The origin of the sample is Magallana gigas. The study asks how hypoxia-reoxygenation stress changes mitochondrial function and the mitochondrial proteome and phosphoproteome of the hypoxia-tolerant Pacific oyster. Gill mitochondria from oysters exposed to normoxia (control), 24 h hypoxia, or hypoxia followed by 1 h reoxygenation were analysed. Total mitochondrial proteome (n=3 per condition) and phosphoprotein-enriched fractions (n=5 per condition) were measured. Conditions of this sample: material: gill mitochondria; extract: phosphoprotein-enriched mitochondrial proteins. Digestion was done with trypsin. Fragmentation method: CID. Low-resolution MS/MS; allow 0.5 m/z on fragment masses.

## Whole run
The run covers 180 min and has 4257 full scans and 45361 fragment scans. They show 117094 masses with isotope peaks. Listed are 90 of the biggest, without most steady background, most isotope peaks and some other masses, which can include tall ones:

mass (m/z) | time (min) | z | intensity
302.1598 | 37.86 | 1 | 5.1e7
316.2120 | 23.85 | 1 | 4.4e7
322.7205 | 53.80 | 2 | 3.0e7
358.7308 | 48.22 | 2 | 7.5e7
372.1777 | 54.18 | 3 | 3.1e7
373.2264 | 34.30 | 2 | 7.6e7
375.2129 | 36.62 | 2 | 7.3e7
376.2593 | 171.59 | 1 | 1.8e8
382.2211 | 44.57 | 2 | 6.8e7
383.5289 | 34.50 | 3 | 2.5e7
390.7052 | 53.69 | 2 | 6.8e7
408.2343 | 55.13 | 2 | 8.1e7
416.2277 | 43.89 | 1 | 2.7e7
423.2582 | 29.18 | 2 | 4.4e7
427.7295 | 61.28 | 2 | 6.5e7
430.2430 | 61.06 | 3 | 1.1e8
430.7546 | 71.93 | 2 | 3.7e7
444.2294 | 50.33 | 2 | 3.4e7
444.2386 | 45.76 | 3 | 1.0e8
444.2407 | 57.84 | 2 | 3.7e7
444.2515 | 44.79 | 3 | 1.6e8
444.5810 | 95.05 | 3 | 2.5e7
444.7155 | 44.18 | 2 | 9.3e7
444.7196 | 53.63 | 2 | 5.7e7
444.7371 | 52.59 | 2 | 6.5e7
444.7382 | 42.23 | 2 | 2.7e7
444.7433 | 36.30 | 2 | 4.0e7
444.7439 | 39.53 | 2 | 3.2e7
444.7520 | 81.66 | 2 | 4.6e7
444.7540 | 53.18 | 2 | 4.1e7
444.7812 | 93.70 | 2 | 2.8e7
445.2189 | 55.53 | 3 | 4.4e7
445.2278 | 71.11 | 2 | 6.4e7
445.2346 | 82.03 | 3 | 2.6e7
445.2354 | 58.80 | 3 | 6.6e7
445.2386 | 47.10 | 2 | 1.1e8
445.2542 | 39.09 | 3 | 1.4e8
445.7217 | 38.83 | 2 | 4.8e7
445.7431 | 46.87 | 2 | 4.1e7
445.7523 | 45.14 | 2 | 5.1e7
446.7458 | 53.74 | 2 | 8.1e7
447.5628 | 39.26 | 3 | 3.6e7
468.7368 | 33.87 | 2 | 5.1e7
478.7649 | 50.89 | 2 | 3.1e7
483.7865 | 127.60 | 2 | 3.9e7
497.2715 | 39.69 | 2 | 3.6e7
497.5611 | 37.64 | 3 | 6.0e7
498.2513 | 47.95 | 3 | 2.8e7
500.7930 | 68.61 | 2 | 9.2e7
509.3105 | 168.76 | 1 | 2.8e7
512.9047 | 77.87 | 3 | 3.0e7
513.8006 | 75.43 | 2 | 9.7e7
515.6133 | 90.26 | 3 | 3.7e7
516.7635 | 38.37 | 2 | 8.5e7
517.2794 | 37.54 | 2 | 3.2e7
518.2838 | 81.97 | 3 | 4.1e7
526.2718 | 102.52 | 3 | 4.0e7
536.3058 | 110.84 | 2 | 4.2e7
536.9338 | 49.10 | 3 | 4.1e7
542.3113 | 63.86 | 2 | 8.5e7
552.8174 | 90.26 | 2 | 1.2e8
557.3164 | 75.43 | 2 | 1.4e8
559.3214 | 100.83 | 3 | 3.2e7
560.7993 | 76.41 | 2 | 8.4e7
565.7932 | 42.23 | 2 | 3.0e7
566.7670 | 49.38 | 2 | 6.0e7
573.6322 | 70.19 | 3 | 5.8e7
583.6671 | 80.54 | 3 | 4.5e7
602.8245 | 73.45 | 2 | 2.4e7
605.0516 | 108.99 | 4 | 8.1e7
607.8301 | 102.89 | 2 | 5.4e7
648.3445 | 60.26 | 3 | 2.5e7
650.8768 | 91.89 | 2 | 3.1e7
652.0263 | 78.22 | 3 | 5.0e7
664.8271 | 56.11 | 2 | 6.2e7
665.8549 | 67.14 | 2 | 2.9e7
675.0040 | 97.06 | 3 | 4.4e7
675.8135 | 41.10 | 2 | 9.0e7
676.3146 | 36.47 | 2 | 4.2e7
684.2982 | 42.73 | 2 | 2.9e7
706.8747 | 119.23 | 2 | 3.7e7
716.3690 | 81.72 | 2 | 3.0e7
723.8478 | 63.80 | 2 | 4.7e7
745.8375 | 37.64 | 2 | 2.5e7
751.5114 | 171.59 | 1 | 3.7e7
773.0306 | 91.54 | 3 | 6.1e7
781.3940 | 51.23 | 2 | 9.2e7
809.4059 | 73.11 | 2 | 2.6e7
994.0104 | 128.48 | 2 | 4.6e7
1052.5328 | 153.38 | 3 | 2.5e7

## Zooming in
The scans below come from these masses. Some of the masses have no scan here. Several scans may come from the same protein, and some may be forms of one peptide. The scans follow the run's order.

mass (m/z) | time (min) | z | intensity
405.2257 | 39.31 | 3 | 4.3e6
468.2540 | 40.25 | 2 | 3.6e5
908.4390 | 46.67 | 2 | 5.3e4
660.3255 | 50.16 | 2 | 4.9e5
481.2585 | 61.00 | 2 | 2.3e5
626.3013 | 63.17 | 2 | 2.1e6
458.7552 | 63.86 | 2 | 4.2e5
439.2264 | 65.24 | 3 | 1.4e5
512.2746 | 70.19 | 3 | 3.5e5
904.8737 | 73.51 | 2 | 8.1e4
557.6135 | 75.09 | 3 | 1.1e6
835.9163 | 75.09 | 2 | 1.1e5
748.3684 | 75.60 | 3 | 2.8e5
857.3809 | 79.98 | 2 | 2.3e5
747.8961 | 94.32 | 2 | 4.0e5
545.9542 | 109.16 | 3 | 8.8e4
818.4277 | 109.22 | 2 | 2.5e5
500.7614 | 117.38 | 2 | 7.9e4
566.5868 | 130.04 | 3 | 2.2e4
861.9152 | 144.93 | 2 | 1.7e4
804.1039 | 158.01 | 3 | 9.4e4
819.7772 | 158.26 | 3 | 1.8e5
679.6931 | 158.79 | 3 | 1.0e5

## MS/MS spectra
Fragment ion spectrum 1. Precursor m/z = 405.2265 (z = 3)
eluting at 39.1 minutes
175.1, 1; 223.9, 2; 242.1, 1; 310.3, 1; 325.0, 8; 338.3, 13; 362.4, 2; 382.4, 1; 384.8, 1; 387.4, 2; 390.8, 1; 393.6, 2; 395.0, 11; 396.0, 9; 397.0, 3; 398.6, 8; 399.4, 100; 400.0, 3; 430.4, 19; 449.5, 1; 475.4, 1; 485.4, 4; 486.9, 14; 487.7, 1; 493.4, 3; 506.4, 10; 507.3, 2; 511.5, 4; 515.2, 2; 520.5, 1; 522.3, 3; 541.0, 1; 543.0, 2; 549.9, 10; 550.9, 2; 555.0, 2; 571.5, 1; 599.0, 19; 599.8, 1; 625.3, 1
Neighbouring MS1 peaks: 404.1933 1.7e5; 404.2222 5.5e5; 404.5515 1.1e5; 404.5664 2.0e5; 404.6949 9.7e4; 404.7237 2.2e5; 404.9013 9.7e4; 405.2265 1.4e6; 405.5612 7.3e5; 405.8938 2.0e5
Fragment assignments: no ion series assigned
Top hit: unknown

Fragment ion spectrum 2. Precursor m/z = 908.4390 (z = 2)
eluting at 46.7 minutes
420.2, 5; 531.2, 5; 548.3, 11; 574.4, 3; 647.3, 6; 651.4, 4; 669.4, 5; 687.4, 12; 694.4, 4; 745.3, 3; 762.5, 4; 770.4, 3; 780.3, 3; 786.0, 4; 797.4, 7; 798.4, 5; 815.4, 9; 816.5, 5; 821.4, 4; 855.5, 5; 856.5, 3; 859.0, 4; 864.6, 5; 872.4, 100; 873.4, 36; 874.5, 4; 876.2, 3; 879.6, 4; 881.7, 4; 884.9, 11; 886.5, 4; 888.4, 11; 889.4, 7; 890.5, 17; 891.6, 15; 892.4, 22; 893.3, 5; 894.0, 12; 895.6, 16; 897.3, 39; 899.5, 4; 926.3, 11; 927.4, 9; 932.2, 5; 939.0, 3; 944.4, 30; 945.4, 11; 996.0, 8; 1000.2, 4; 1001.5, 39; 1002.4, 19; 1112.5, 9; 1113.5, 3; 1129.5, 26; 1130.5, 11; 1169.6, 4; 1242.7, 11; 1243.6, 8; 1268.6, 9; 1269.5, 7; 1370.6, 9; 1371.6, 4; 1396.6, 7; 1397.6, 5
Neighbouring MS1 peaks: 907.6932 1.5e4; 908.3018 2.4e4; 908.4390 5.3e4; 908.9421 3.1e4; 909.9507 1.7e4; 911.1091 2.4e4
Fragment assignments: 420.2 [y4], 531.2 [y5-NH3], 548.3 [y5], 647.3 [y6], 669.4 [b7-H2O], 687.4 [b7], 786.0 [y14^2], 797.4 [b8-H2O], 815.4 [b8], 816.5 [b8 isotope], 821.4 [y15^2], 872.4 [y8], 873.4 [y8 isotope], 899.5 [p-H2O^2], 926.3 [b9-H2O], 944.4 [b9], 945.4 [b9 isotope], 1001.5 [y9], 1002.4 [y9 isotope], 1112.5 [y10-NH3], 1113.5 [y10-NH3 isotope], 1129.5 [y10], 1130.5 [y10 isotope], 1169.6 [b11], 1242.7 [y11], 1243.6 [y11 isotope], 1268.6 [b12], 1269.5 [b12 isotope], 1370.6 [y12], 1371.6 [y12 isotope], 1396.6 [b13], 1397.6 [b13 isotope]
Top hit: SSAAEQLQEPQVQGSEK, almost certain
Source protein: 39S ribosomal protein L12, mitochondrial (A0A8W8KFN4, Magallana gigas)

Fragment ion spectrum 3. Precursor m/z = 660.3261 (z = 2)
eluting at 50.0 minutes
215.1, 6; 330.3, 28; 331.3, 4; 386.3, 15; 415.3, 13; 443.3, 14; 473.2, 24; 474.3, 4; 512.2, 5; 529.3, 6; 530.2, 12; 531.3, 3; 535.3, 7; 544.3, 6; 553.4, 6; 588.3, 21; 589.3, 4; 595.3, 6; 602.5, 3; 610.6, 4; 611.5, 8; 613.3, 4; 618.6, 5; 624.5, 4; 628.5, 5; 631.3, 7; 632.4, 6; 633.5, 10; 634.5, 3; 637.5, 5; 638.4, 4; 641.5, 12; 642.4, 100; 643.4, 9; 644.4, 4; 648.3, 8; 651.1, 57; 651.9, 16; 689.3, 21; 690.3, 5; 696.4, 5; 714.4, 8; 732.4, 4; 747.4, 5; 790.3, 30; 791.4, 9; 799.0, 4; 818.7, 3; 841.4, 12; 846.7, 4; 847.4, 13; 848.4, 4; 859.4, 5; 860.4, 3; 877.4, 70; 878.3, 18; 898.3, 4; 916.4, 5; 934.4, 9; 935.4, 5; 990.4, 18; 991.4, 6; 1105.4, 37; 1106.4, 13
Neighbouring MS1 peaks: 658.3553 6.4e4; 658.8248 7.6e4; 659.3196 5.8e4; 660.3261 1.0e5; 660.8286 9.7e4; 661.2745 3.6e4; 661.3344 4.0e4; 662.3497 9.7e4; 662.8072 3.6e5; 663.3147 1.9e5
Fragment assignments: 215.1 [b2], 330.3 [b3], 386.3 [y3], 415.3 [a4], 443.3 [b4], 473.2 [y4], 474.3 [y4 isotope], 512.2 [b5-H2O], 530.2 [b5], 531.3 [b5 isotope], 553.4 [y10^2], 588.3 [y5], 589.3 [y5 isotope], 613.3 [b6-H2O], 631.3 [b6], 651.1 [p-H2O^2], 689.3 [y6], 690.3 [y6 isotope], 714.4 [b7-H2O], 732.4 [b7], 790.3 [y7], 791.4 [y7 isotope], 847.4 [b8], 848.4 [b8 isotope], 859.4 [y8-H2O], 877.4 [y8], 878.3 [y8 isotope], 916.4 [b9-H2O], 934.4 [b9], 935.4 [b9 isotope], 990.4 [y9], 991.4 [y9 isotope], 1105.4 [y10], 1106.4 [y10 isotope]
Top hit: TLDISTTDSPNR, almost certain
Source protein: Amine oxidase (CGI_10008162, K1QY16, Magallana gigas)

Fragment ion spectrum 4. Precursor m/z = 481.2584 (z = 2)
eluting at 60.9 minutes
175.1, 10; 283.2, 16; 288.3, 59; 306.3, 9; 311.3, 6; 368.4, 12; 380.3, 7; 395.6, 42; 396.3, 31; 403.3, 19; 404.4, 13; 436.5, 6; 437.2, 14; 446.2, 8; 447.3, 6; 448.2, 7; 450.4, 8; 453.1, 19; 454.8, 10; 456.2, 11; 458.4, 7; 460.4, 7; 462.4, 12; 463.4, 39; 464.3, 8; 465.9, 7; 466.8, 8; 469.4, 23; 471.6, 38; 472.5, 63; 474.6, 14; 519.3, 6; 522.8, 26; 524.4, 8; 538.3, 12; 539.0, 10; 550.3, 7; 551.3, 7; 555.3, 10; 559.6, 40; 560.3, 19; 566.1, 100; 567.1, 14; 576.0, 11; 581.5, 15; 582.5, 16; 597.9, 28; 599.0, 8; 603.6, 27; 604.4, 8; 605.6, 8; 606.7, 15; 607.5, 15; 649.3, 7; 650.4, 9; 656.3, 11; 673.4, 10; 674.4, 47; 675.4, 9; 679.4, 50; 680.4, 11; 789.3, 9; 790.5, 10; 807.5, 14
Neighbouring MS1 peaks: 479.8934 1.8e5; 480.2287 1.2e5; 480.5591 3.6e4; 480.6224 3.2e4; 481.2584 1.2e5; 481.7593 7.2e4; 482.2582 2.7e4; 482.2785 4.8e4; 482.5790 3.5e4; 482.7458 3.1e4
Fragment assignments: 175.1 [y1], 283.2 [b3], 288.3 [y2], 396.3 [b4], 403.3 [y3], 472.5 [p-H2O^2], 656.3 [b6-H2O], 674.4 [b6], 675.4 [b6 isotope], 679.4 [y5], 680.4 [y5 isotope], 790.5 [y6-NH3], 807.5 [y6]
Top hit: GPQLYDIR, almost certain
Source protein: Amine oxidase (CGI_10008162, K1QY16, Magallana gigas)

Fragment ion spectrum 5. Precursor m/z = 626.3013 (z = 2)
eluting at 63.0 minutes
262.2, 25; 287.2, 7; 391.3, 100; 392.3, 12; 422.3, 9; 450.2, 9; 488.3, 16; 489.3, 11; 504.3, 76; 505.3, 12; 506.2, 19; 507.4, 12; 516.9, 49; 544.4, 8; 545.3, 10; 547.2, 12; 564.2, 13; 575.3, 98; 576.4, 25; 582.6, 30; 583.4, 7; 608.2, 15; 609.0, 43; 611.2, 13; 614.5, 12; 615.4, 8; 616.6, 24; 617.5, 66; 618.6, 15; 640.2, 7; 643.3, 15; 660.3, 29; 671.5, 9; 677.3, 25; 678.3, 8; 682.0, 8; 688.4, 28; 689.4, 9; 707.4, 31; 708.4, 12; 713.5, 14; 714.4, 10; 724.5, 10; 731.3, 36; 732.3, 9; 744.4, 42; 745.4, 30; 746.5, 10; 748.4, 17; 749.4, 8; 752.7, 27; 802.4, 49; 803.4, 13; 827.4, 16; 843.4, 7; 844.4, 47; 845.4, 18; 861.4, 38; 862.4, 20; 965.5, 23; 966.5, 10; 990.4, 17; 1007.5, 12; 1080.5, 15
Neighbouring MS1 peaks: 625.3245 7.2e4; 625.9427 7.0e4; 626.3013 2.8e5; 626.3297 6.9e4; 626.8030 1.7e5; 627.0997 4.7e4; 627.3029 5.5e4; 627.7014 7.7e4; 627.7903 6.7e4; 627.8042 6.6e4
Fragment assignments: 262.2 [y2], 287.2 [b3], 391.3 [y3], 392.3 [y3 isotope], 450.2 [b4], 504.3 [y4], 505.3 [y4 isotope], 547.2 [b5-NH3], 564.2 [b5], 575.3 [y5], 576.4 [y5 isotope], 617.5 [p-H2O^2], 660.3 [b6-NH3], 677.3 [b6], 678.3 [b6 isotope], 688.4 [y6], 689.4 [y6 isotope], 731.3 [b7-NH3], 732.3 [b7-NH3 isotope], 748.4 [b7], 749.4 [b7 isotope], 802.4 [y7], 803.4 [y7 isotope], 843.4 [b8-H2O], 844.4 [b8-NH3], 845.4 [b8-NH3 isotope], 861.4 [b8], 862.4 [b8 isotope], 965.5 [y8], 966.5 [y8 isotope], 990.4 [b9], 1080.5 [y9]
Top hit: GNDYNLAIESR, almost certain
Source protein: cathepsin X (A0A8W8K2C9, Magallana gigas)

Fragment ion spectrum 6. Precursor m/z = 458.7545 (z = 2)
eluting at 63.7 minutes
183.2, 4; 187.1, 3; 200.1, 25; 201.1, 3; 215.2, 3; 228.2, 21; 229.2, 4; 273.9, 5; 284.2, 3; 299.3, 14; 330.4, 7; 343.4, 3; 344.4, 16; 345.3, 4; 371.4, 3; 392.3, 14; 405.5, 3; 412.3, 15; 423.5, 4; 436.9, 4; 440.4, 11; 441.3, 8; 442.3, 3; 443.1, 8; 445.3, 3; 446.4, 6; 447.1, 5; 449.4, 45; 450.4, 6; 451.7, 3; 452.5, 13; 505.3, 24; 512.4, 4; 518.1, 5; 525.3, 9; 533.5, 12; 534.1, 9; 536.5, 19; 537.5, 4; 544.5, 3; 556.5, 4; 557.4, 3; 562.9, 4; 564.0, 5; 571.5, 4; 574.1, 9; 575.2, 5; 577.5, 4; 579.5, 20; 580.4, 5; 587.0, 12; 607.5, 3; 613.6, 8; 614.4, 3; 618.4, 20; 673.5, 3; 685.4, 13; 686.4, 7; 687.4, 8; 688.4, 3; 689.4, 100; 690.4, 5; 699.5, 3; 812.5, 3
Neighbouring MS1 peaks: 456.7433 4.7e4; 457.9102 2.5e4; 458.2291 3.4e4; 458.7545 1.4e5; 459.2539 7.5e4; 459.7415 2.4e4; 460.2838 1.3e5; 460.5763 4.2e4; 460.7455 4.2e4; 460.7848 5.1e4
Fragment assignments: 200.1 [a2], 215.2 [y2-NH3], 228.2 [b2], 299.3 [b3], 392.3 [y3], 412.3 [b4], 449.4 [p-H2O^2], 505.3 [y4], 525.3 [b5], 618.4 [y5], 685.4 [b6], 686.4 [b6 isotope], 689.4 [y6], 690.4 [y6 isotope]
Top hit: NIALLC(cam)GR, almost certain
Source protein: BPL/LPL catalytic domain-containing protein (A0A8W8IR56, Magallana gigas)

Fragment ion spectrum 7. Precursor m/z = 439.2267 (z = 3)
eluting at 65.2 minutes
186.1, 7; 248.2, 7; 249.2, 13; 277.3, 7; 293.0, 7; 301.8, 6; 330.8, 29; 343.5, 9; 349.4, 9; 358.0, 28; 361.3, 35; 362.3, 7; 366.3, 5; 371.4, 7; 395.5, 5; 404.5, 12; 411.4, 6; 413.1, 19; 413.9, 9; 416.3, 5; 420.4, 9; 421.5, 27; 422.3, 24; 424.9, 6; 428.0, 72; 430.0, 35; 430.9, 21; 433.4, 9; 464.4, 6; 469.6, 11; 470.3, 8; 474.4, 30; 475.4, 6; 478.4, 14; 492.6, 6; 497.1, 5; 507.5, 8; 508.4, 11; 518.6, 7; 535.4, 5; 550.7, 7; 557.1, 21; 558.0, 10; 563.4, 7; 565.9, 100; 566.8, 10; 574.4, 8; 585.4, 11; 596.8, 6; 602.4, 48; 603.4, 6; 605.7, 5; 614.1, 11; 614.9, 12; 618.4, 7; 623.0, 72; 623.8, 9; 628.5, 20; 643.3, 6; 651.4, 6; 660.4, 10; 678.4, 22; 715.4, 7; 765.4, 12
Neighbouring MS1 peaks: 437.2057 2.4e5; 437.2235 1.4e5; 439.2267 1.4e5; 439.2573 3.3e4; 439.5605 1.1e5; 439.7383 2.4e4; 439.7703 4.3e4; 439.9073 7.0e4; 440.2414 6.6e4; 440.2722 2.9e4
Fragment assignments: 186.1 [b2], 248.2 [y2], 301.8 [y5^2], 361.3 [y3], 362.3 [y3 isotope], 366.3 [y6^2], 433.4 [p-H2O^3], 474.4 [y4], 475.4 [y4 isotope], 478.4 [b8^2], 508.4 [y8^2], 565.9 [y9^2], 602.4 [y5], 603.4 [y5 isotope], 623.0 [y10^2]
Top hit: ANDHFEQLLTK, almost certain
Source protein: Aspartyl/asparaginy/proline hydroxylase domain-containing protein (A0A8W8NGA4, Magallana gigas)

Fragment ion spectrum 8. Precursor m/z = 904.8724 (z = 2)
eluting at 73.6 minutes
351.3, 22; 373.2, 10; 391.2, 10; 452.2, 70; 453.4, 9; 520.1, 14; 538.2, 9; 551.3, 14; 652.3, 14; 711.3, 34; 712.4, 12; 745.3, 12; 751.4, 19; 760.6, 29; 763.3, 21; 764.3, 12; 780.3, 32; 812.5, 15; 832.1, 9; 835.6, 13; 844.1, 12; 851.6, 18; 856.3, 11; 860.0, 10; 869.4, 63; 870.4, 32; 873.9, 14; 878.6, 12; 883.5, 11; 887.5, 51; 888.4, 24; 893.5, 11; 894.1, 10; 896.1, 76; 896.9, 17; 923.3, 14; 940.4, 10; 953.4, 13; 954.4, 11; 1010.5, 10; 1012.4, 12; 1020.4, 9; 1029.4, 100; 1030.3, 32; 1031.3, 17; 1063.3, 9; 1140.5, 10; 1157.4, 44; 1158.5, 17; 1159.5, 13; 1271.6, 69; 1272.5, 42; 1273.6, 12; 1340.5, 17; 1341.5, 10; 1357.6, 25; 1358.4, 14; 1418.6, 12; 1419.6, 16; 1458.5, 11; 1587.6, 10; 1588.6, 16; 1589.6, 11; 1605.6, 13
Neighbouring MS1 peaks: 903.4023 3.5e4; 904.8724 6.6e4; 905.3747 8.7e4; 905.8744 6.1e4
Fragment assignments: 351.3 [y3], 373.2 [b3-H2O], 391.2 [b3], 452.2 [y4], 453.4 [y4 isotope], 520.1 [b4-H2O], 538.2 [b4], 551.3 [y5], 652.3 [b5], 711.3 [y6], 712.4 [y6 isotope], 760.6 [y13^2], 763.3 [b6-NH3], 764.3 [b6-NH3 isotope], 780.3 [b6], 812.5 [y7], 869.4 [y8], 870.4 [y8 isotope], 896.1 [p-H2O^2], 923.3 [b7-NH3], 940.4 [b7], 1012.4 [y9-NH3], 1029.4 [y9], 1030.3 [y9 isotope], 1140.5 [y10-NH3], 1157.4 [y10], 1158.5 [y10 isotope], 1271.6 [y11], 1272.5 [y11 isotope], 1340.5 [b11-NH3], 1341.5 [b11-NH3 isotope], 1357.6 [b11], 1358.4 [b11 isotope], 1418.6 [y12], 1458.5 [b12], 1587.6 [b13-H2O], 1588.6 [b13-NH3], 1589.6 [b13-NH3 isotope], 1605.6 [b13]
Top hit: C(pam)DTFNQC(cam)GTC(cam)VTFGK, more likely than not
Source protein: cathepsin X (A0A8W8K2C9, Magallana gigas), if the peptide is right

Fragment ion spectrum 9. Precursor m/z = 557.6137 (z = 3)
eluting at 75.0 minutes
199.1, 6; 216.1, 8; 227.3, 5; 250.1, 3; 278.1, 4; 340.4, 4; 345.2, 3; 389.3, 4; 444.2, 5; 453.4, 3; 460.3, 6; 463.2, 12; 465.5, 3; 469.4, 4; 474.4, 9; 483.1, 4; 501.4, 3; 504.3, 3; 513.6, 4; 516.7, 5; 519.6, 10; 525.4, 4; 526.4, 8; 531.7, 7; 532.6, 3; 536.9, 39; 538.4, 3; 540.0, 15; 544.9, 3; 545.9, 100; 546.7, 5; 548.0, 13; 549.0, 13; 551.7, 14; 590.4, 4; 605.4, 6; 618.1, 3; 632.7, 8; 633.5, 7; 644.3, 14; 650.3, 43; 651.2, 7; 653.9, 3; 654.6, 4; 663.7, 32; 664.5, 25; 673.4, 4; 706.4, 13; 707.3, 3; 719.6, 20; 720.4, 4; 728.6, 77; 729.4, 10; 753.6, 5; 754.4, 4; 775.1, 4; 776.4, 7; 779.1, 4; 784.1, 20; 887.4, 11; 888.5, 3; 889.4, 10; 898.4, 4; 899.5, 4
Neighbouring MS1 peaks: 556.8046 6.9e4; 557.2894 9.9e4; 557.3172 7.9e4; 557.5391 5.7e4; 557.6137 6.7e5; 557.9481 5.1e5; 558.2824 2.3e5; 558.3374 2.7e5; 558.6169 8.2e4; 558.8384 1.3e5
Fragment assignments: 199.1 [b2-NH3], 216.1 [b2], 345.2 [b3], 389.3 [y3], 474.4 [b8-H2O^2 or b4-H2O], 504.3 [y4], 526.4 [y9^2], 551.7 [p-H2O^3], 590.4 [y10^2], 605.4 [y5], 663.7 [y11^2], 706.4 [y6], 707.3 [y6 isotope], 719.6 [y12-H2O^2], 728.6 [y12^2], 779.1 [y13^2]
Top hit: NTEFKPTFTTDLEK, almost certain
Source protein: Corrinoid adenosyltransferase MMAB (A0A8W8K0X1, Magallana gigas)

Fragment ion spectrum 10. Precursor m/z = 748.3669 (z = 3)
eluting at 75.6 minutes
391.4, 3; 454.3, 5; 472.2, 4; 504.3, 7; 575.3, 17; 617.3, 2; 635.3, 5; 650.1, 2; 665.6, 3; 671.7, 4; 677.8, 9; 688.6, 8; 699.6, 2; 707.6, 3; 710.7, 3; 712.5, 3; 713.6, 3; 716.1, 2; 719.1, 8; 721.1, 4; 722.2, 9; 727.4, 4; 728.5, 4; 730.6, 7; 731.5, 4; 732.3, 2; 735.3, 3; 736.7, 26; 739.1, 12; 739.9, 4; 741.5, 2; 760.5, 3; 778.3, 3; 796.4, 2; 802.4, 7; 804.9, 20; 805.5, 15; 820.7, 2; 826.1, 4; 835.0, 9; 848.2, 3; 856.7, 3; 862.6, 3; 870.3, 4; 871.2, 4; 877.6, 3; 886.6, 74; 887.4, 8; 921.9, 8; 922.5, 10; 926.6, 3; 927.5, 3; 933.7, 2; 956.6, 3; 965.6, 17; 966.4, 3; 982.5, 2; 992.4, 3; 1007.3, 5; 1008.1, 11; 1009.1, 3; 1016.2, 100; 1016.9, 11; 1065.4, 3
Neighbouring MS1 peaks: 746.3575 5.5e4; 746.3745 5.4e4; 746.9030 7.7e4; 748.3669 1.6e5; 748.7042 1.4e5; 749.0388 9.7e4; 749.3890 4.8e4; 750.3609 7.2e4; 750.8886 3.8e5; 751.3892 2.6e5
Against scan 5, this peptide measures about 991.49 Da heavier. Shared peaks include scan 5's y4, y5, y6 and y7.
Fragment assignments: 472.2 [b5], 504.3 [y4], 575.3 [y5], 635.3 [b6], 677.8 [y19^3], 688.6 [y6], 802.4 [y7], 804.9 [y15^2], 835.0 [b16^2], 886.6 [y16^2], 965.6 [y8 or y18^2], 992.4 [b10], 1016.2 [y19^2]
Top hit: IVTSAYN(deam)GGKGNDYNLAIESR, more likely than not or IVTSAYNGGKGN(deam)DYNLAIESR, less likely
Source protein: cathepsin X (A0A8W8K2C9, Magallana gigas)

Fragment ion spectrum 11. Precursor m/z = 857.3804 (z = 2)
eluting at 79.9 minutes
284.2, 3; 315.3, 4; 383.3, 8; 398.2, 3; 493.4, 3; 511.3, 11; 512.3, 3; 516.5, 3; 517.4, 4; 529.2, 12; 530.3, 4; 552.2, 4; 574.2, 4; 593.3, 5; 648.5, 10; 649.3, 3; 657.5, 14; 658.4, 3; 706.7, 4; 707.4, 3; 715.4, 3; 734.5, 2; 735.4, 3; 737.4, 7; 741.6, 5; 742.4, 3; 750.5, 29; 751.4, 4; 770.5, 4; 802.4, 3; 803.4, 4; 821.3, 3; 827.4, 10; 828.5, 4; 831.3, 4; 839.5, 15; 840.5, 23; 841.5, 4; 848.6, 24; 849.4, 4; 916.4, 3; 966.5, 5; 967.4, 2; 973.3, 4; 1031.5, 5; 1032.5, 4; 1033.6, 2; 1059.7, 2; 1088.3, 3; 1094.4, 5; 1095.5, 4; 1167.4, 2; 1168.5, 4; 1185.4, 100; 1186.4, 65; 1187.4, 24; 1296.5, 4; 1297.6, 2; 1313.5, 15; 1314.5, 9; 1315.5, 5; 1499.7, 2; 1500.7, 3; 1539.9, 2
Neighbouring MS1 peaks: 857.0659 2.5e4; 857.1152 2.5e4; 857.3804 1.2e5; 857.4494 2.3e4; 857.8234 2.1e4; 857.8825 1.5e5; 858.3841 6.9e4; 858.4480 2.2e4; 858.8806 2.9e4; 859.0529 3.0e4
Fragment assignments: 284.2 [b3-H2O], 383.3 [b4-H2O], 511.3 [b5-H2O], 529.2 [b5], 530.3 [b5 isotope], 552.2 [y4], 593.3 [y10^2], 648.5 [y11-H2O^2], 657.5 [y11^2], 715.4 [y5], 750.5 [y13^2], 802.4 [y6], 848.6 [p-H2O^2], 916.4 [y7], 973.3 [y8], 1088.3 [y9], 1167.4 [y10-H2O], 1168.5 [y10-NH3], 1185.4 [y10], 1186.4 [y10 isotope], 1296.5 [y11-NH3], 1297.6 [y11-NH3 isotope], 1313.5 [y11], 1314.5 [y11 isotope], 1499.7 [y13]
Top hit: TISVQPDGNSYDMMR, almost certain
Source protein: BPL/LPL catalytic domain-containing protein (A0A8W8IR56, Magallana gigas)

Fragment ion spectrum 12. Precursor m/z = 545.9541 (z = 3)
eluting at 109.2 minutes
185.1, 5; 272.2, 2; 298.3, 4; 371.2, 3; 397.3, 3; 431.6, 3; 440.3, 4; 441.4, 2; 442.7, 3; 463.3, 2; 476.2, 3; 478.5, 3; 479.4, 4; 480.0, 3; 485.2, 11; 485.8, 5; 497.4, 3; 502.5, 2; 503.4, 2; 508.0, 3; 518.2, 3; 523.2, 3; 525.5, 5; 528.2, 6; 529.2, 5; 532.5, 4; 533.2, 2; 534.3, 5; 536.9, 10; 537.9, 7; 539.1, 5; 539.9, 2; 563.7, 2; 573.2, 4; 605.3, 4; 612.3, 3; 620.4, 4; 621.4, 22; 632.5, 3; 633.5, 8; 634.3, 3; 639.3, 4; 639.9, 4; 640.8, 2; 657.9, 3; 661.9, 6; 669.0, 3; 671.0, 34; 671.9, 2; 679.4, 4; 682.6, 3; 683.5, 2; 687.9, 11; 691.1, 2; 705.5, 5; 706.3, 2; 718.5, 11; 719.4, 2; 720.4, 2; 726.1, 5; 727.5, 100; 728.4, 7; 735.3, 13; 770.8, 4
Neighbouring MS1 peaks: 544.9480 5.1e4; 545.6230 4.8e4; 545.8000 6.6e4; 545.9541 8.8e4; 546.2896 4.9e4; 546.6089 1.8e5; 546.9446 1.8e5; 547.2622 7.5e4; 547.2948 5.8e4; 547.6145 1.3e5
Fragment assignments: 272.2 [y2], 371.2 [y3], 605.3 [b6], 632.5 [y5]
Top hit: LISFGSNVDANFVPR, highly likely
Source protein: BPL/LPL catalytic domain-containing protein (A0A8W8IR56, Magallana gigas)

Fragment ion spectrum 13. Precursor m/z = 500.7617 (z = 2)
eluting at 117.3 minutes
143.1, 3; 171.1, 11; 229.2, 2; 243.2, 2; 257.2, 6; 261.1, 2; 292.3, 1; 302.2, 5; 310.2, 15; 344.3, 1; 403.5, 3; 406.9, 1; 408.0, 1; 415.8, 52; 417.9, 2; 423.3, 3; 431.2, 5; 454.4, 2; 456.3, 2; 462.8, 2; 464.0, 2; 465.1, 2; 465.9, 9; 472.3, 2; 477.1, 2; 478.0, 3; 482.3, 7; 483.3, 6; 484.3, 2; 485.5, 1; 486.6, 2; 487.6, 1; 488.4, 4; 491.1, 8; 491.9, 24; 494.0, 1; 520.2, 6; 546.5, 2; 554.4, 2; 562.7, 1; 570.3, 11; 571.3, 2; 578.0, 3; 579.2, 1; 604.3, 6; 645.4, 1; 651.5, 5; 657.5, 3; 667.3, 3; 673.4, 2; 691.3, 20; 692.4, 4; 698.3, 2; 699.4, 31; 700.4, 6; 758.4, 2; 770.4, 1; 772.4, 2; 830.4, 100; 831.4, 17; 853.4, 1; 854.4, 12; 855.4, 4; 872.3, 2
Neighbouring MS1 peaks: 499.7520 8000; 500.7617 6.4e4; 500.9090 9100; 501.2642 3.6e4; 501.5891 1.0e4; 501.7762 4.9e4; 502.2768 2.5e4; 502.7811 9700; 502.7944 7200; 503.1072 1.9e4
Fragment assignments: 143.1 [a2], 171.1 [b2], 302.2 [b3], 310.2 [y2], 415.8 [y6^2], 423.3 [y3], 431.2 [b4], 472.3 [y7^2], 491.9 [p-H2O^2], 570.3 [y4], 571.3 [y4 isotope], 691.3 [b6], 692.4 [b6 isotope], 699.4 [y5], 700.4 [y5 isotope], 830.4 [y6], 831.4 [y6 isotope], 854.4 [b7], 855.4 [b7 isotope]
Top hit: GLMEFLYK, almost certain
Source protein: Amine oxidase (CGI_10008162, K1QY16, Magallana gigas)

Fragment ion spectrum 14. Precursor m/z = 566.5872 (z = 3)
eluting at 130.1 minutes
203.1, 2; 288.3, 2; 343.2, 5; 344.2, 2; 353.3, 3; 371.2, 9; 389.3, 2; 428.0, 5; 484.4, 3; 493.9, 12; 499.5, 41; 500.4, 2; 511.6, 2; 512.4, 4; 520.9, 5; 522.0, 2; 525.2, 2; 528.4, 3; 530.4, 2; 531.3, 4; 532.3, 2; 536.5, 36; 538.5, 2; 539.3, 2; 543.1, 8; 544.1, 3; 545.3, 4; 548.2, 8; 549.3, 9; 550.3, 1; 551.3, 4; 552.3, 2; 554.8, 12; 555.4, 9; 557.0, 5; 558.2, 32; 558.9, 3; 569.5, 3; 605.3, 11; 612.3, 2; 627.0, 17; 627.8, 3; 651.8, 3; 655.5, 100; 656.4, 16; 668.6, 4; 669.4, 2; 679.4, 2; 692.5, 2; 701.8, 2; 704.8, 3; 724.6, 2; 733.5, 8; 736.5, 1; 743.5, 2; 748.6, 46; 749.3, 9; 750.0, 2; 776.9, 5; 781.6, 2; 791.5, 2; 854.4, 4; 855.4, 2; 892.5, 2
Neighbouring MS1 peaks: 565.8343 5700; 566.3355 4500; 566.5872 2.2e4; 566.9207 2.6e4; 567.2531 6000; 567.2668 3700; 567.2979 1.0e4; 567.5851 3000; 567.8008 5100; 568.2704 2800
Fragment assignments: 371.2 [b3-H2O], 499.5 [y12^3], 520.9 [y8^2], 531.3 [y4], 532.3 [y4 isotope], 543.1 [b5-H2O], 569.5 [y9^2], 627.0 [y10^2], 655.5 [y11^2], 748.6 [y12^2], 854.4 [y7], 855.4 [y7 isotope]
Top hit: N(deam)SWGDPWGEHGWLR, almost certain
Source protein: cathepsin X (A0A8W8K2C9, Magallana gigas)

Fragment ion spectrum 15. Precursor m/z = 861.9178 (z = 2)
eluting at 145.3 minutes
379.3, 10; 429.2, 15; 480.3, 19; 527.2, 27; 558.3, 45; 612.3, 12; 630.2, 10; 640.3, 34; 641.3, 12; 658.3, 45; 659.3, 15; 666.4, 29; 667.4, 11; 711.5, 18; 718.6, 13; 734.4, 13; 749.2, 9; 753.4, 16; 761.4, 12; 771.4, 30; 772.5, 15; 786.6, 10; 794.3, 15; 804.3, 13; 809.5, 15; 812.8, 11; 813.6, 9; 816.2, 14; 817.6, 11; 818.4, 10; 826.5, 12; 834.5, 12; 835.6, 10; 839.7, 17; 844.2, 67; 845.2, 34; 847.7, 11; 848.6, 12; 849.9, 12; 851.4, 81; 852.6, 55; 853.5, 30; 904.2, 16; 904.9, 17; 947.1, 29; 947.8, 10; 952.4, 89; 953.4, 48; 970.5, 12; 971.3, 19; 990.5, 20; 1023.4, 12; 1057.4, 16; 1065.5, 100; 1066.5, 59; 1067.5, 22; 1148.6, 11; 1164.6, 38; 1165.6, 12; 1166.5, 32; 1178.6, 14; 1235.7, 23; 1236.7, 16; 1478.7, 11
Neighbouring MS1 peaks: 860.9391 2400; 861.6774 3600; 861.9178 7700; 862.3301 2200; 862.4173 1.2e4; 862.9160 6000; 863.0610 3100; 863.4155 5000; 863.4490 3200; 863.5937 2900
Fragment assignments: 379.3 [y3], 480.3 [y4], 527.2 [b5-H2O], 630.2 [a6], 640.3 [b6-H2O], 641.3 [b6-H2O isotope], 658.3 [b6], 659.3 [b6 isotope], 666.4 [y5], 667.4 [y5 isotope], 711.5 [y12^2], 753.4 [b7-H2O], 771.4 [b7], 772.5 [b7 isotope], 794.3 [y6], 851.4 [y7], 852.6 [p-H2O^2], 952.4 [y8], 953.4 [y8 isotope], 1057.4 [b10], 1065.5 [y9], 1066.5 [y9 isotope], 1178.6 [y10], 1235.7 [y11], 1236.7 [y11 isotope]
Top hit: EGDWGIITGQWTGFR, almost certain
Source protein: Uncharacterized protein (A0A8W8LQE4, Magallana gigas)

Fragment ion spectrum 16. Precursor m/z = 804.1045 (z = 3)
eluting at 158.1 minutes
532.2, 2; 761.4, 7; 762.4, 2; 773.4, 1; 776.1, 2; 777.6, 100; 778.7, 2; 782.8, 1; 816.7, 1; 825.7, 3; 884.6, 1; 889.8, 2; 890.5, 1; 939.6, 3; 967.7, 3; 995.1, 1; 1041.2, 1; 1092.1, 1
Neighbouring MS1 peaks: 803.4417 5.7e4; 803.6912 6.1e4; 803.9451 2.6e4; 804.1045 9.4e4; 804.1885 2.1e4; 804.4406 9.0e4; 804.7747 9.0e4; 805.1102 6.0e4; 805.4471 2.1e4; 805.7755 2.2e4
Fragment assignments: 761.4 [y7], 762.4 [y7 isotope], 777.6 [y14^2], 967.7 [y18^2]
Top hit: EVTFGPILSHVLEQVPAAFDIK, highly likely
Source protein: Importin subunit alpha (CGI_10013833, K1Q8K2, Magallana gigas)

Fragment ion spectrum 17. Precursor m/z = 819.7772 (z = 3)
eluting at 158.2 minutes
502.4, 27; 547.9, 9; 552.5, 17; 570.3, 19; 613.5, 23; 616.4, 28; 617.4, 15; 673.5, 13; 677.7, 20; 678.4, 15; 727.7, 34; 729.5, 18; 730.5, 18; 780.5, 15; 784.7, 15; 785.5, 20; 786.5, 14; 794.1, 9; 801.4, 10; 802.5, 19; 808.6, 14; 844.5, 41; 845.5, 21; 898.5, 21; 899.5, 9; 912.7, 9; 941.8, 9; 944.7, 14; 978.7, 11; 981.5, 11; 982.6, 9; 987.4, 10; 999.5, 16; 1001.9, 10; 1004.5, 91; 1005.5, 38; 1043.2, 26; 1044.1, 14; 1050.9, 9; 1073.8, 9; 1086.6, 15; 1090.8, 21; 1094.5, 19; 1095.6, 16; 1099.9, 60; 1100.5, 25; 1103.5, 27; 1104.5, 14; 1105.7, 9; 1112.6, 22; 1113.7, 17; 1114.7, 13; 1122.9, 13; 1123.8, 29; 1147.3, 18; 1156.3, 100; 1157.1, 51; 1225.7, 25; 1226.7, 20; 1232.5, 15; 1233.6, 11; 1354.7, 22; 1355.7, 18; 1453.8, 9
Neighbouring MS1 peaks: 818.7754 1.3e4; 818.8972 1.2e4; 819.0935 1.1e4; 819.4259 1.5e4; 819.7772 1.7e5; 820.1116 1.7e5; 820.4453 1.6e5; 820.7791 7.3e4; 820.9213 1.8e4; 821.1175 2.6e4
Fragment assignments: 502.4 [y4], 547.9 [b10-H2O^2], 552.5 [y9^2], 570.3 [b5], 613.5 [b11^2], 616.4 [y5], 617.4 [y5 isotope], 673.5 [y11^2], 727.7 [b13^2], 729.5 [y6], 780.5 [y13^2], 785.5 [b7], 844.5 [y7], 845.5 [y7 isotope], 898.5 [b8], 899.5 [b8 isotope], 912.7 [b16-H2O^2], 944.7 [y16^2], 978.7 [b17^2], 999.5 [b9], 1004.5 [y8], 1005.5 [y8 isotope], 1043.2 [b18^2], 1086.6 [y9-NH3], 1099.9 [b19^2], 1103.5 [y9], 1104.5 [y9 isotope], 1112.6 [b10], 1113.7 [b10 isotope], 1147.3 [b20-H2O^2], 1156.3 [b20^2], 1225.7 [b11], 1226.7 [b11 isotope], 1232.5 [y10], 1233.6 [y10 isotope], 1354.7 [b12], 1355.7 [b12 isotope], 1453.8 [b13]
Top hit: IVDEISQLTLLEVC(cam)DLNELLK, almost certain
Source protein: 39S ribosomal protein L12, mitochondrial (A0A8W8KFN4, Magallana gigas)

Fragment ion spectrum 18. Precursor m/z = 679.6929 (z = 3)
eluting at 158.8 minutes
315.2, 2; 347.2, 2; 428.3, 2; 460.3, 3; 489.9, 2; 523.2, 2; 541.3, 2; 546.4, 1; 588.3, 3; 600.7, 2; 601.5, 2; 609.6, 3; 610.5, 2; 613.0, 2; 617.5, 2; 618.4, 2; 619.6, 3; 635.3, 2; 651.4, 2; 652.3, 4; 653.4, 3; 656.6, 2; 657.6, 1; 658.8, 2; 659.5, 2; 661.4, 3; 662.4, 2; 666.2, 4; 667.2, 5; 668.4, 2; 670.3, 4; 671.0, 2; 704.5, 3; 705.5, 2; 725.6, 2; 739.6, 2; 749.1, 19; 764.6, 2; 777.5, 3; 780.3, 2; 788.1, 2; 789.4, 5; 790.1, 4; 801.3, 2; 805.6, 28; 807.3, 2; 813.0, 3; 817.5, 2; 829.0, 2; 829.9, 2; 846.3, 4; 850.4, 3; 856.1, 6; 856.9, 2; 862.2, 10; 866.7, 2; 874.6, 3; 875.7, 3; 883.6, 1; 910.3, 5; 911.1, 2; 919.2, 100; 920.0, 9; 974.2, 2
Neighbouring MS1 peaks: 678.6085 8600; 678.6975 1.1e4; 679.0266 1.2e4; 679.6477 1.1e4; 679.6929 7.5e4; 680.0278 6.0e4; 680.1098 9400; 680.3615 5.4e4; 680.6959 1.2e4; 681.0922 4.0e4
Fragment assignments: 315.2 [b3], 428.3 [b4], 460.3 [y4], 489.9 [y8^2], 588.3 [y5], 670.3 [b6], 749.1 [y12^2], 805.6 [y13^2], 850.4 [y7], 862.2 [y14^2], 919.2 [y15^2]
Top hit: TVNLIEEFIKDFQLN(deam)GR, highly likely
Source protein: BPL/LPL catalytic domain-containing protein (A0A8W8IR56, Magallana gigas)

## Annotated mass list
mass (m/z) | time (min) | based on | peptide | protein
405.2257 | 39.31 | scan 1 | unknown | -
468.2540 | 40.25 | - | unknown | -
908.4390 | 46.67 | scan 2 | SSAAEQLQEPQVQGSEK | 39S ribosomal protein L12, mitochondrial (A0A8W8KFN4)
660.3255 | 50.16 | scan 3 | TLDISTTDSPNR | Amine oxidase (K1QY16)
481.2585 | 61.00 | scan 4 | GPQLYDIR | Amine oxidase (K1QY16)
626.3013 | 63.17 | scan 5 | GNDYNLAIESR | cathepsin X (A0A8W8K2C9)
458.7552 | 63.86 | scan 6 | NIALLC(cam)GR | BPL/LPL catalytic domain-containing protein (A0A8W8IR56)
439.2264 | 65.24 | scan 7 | ANDHFEQLLTK | Aspartyl/asparaginy/proline hydroxylase domain-containing protein (A0A8W8NGA4)
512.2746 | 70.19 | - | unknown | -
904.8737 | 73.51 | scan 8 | C(pam)DTFNQC(cam)GTC(cam)VTFGK (uncertain) | cathepsin X (A0A8W8K2C9), if the peptide is right
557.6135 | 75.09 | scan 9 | NTEFKPTFTTDLEK | Corrinoid adenosyltransferase MMAB (A0A8W8K0X1)
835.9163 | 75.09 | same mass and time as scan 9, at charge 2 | NTEFKPTFTTDLEK | Corrinoid adenosyltransferase MMAB (A0A8W8K0X1)
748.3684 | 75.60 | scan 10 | IVTSAYN(deam)GGKGNDYNLAIESR (site uncertain) | cathepsin X (A0A8W8K2C9)
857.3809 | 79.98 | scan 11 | TISVQPDGNSYDMMR | BPL/LPL catalytic domain-containing protein (A0A8W8IR56)
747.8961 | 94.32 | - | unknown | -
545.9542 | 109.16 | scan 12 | LISFGSNVDANFVPR | BPL/LPL catalytic domain-containing protein (A0A8W8IR56)
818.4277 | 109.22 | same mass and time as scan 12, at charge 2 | LISFGSNVDANFVPR | BPL/LPL catalytic domain-containing protein (A0A8W8IR56)
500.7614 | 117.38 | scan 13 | GLMEFLYK | Amine oxidase (K1QY16)
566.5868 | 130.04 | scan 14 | N(deam)SWGDPWGEHGWLR | cathepsin X (A0A8W8K2C9)
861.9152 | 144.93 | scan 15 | EGDWGIITGQWTGFR | Uncharacterized protein (A0A8W8LQE4)
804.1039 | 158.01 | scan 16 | EVTFGPILSHVLEQVPAAFDIK | Importin subunit alpha (K1Q8K2)
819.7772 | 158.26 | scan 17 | IVDEISQLTLLEVC(cam)DLNELLK | 39S ribosomal protein L12, mitochondrial (A0A8W8KFN4)
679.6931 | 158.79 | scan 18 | TVNLIEEFIKDFQLN(deam)GR | BPL/LPL catalytic domain-containing protein (A0A8W8IR56)

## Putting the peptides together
- Scans 2 and 17: 2 peptides of 39S ribosomal protein L12, mitochondrial (A0A8W8KFN4, Magallana gigas). These scans cover residues 50-66 and 75-95 of its 201 residues.
- Scans 3, 4 and 13: 3 peptides of Amine oxidase (CGI_10008162, K1QY16, Magallana gigas). These scans cover residues 57-64, 336-343 and 534-545 of its 775 residues.
- Scans 5, 10 and 14: 3 peptides of cathepsin X (A0A8W8K2C9, Magallana gigas). These scans cover residues 761-795 of its 807 residues. Scan 8 may belong here too.
- Scans 6, 11, 12 and 18: 4 peptides of BPL/LPL catalytic domain-containing protein (A0A8W8IR56, Magallana gigas). These scans cover residues 380-394, 413-420, 772-788 and 837-851 of its 859 residues.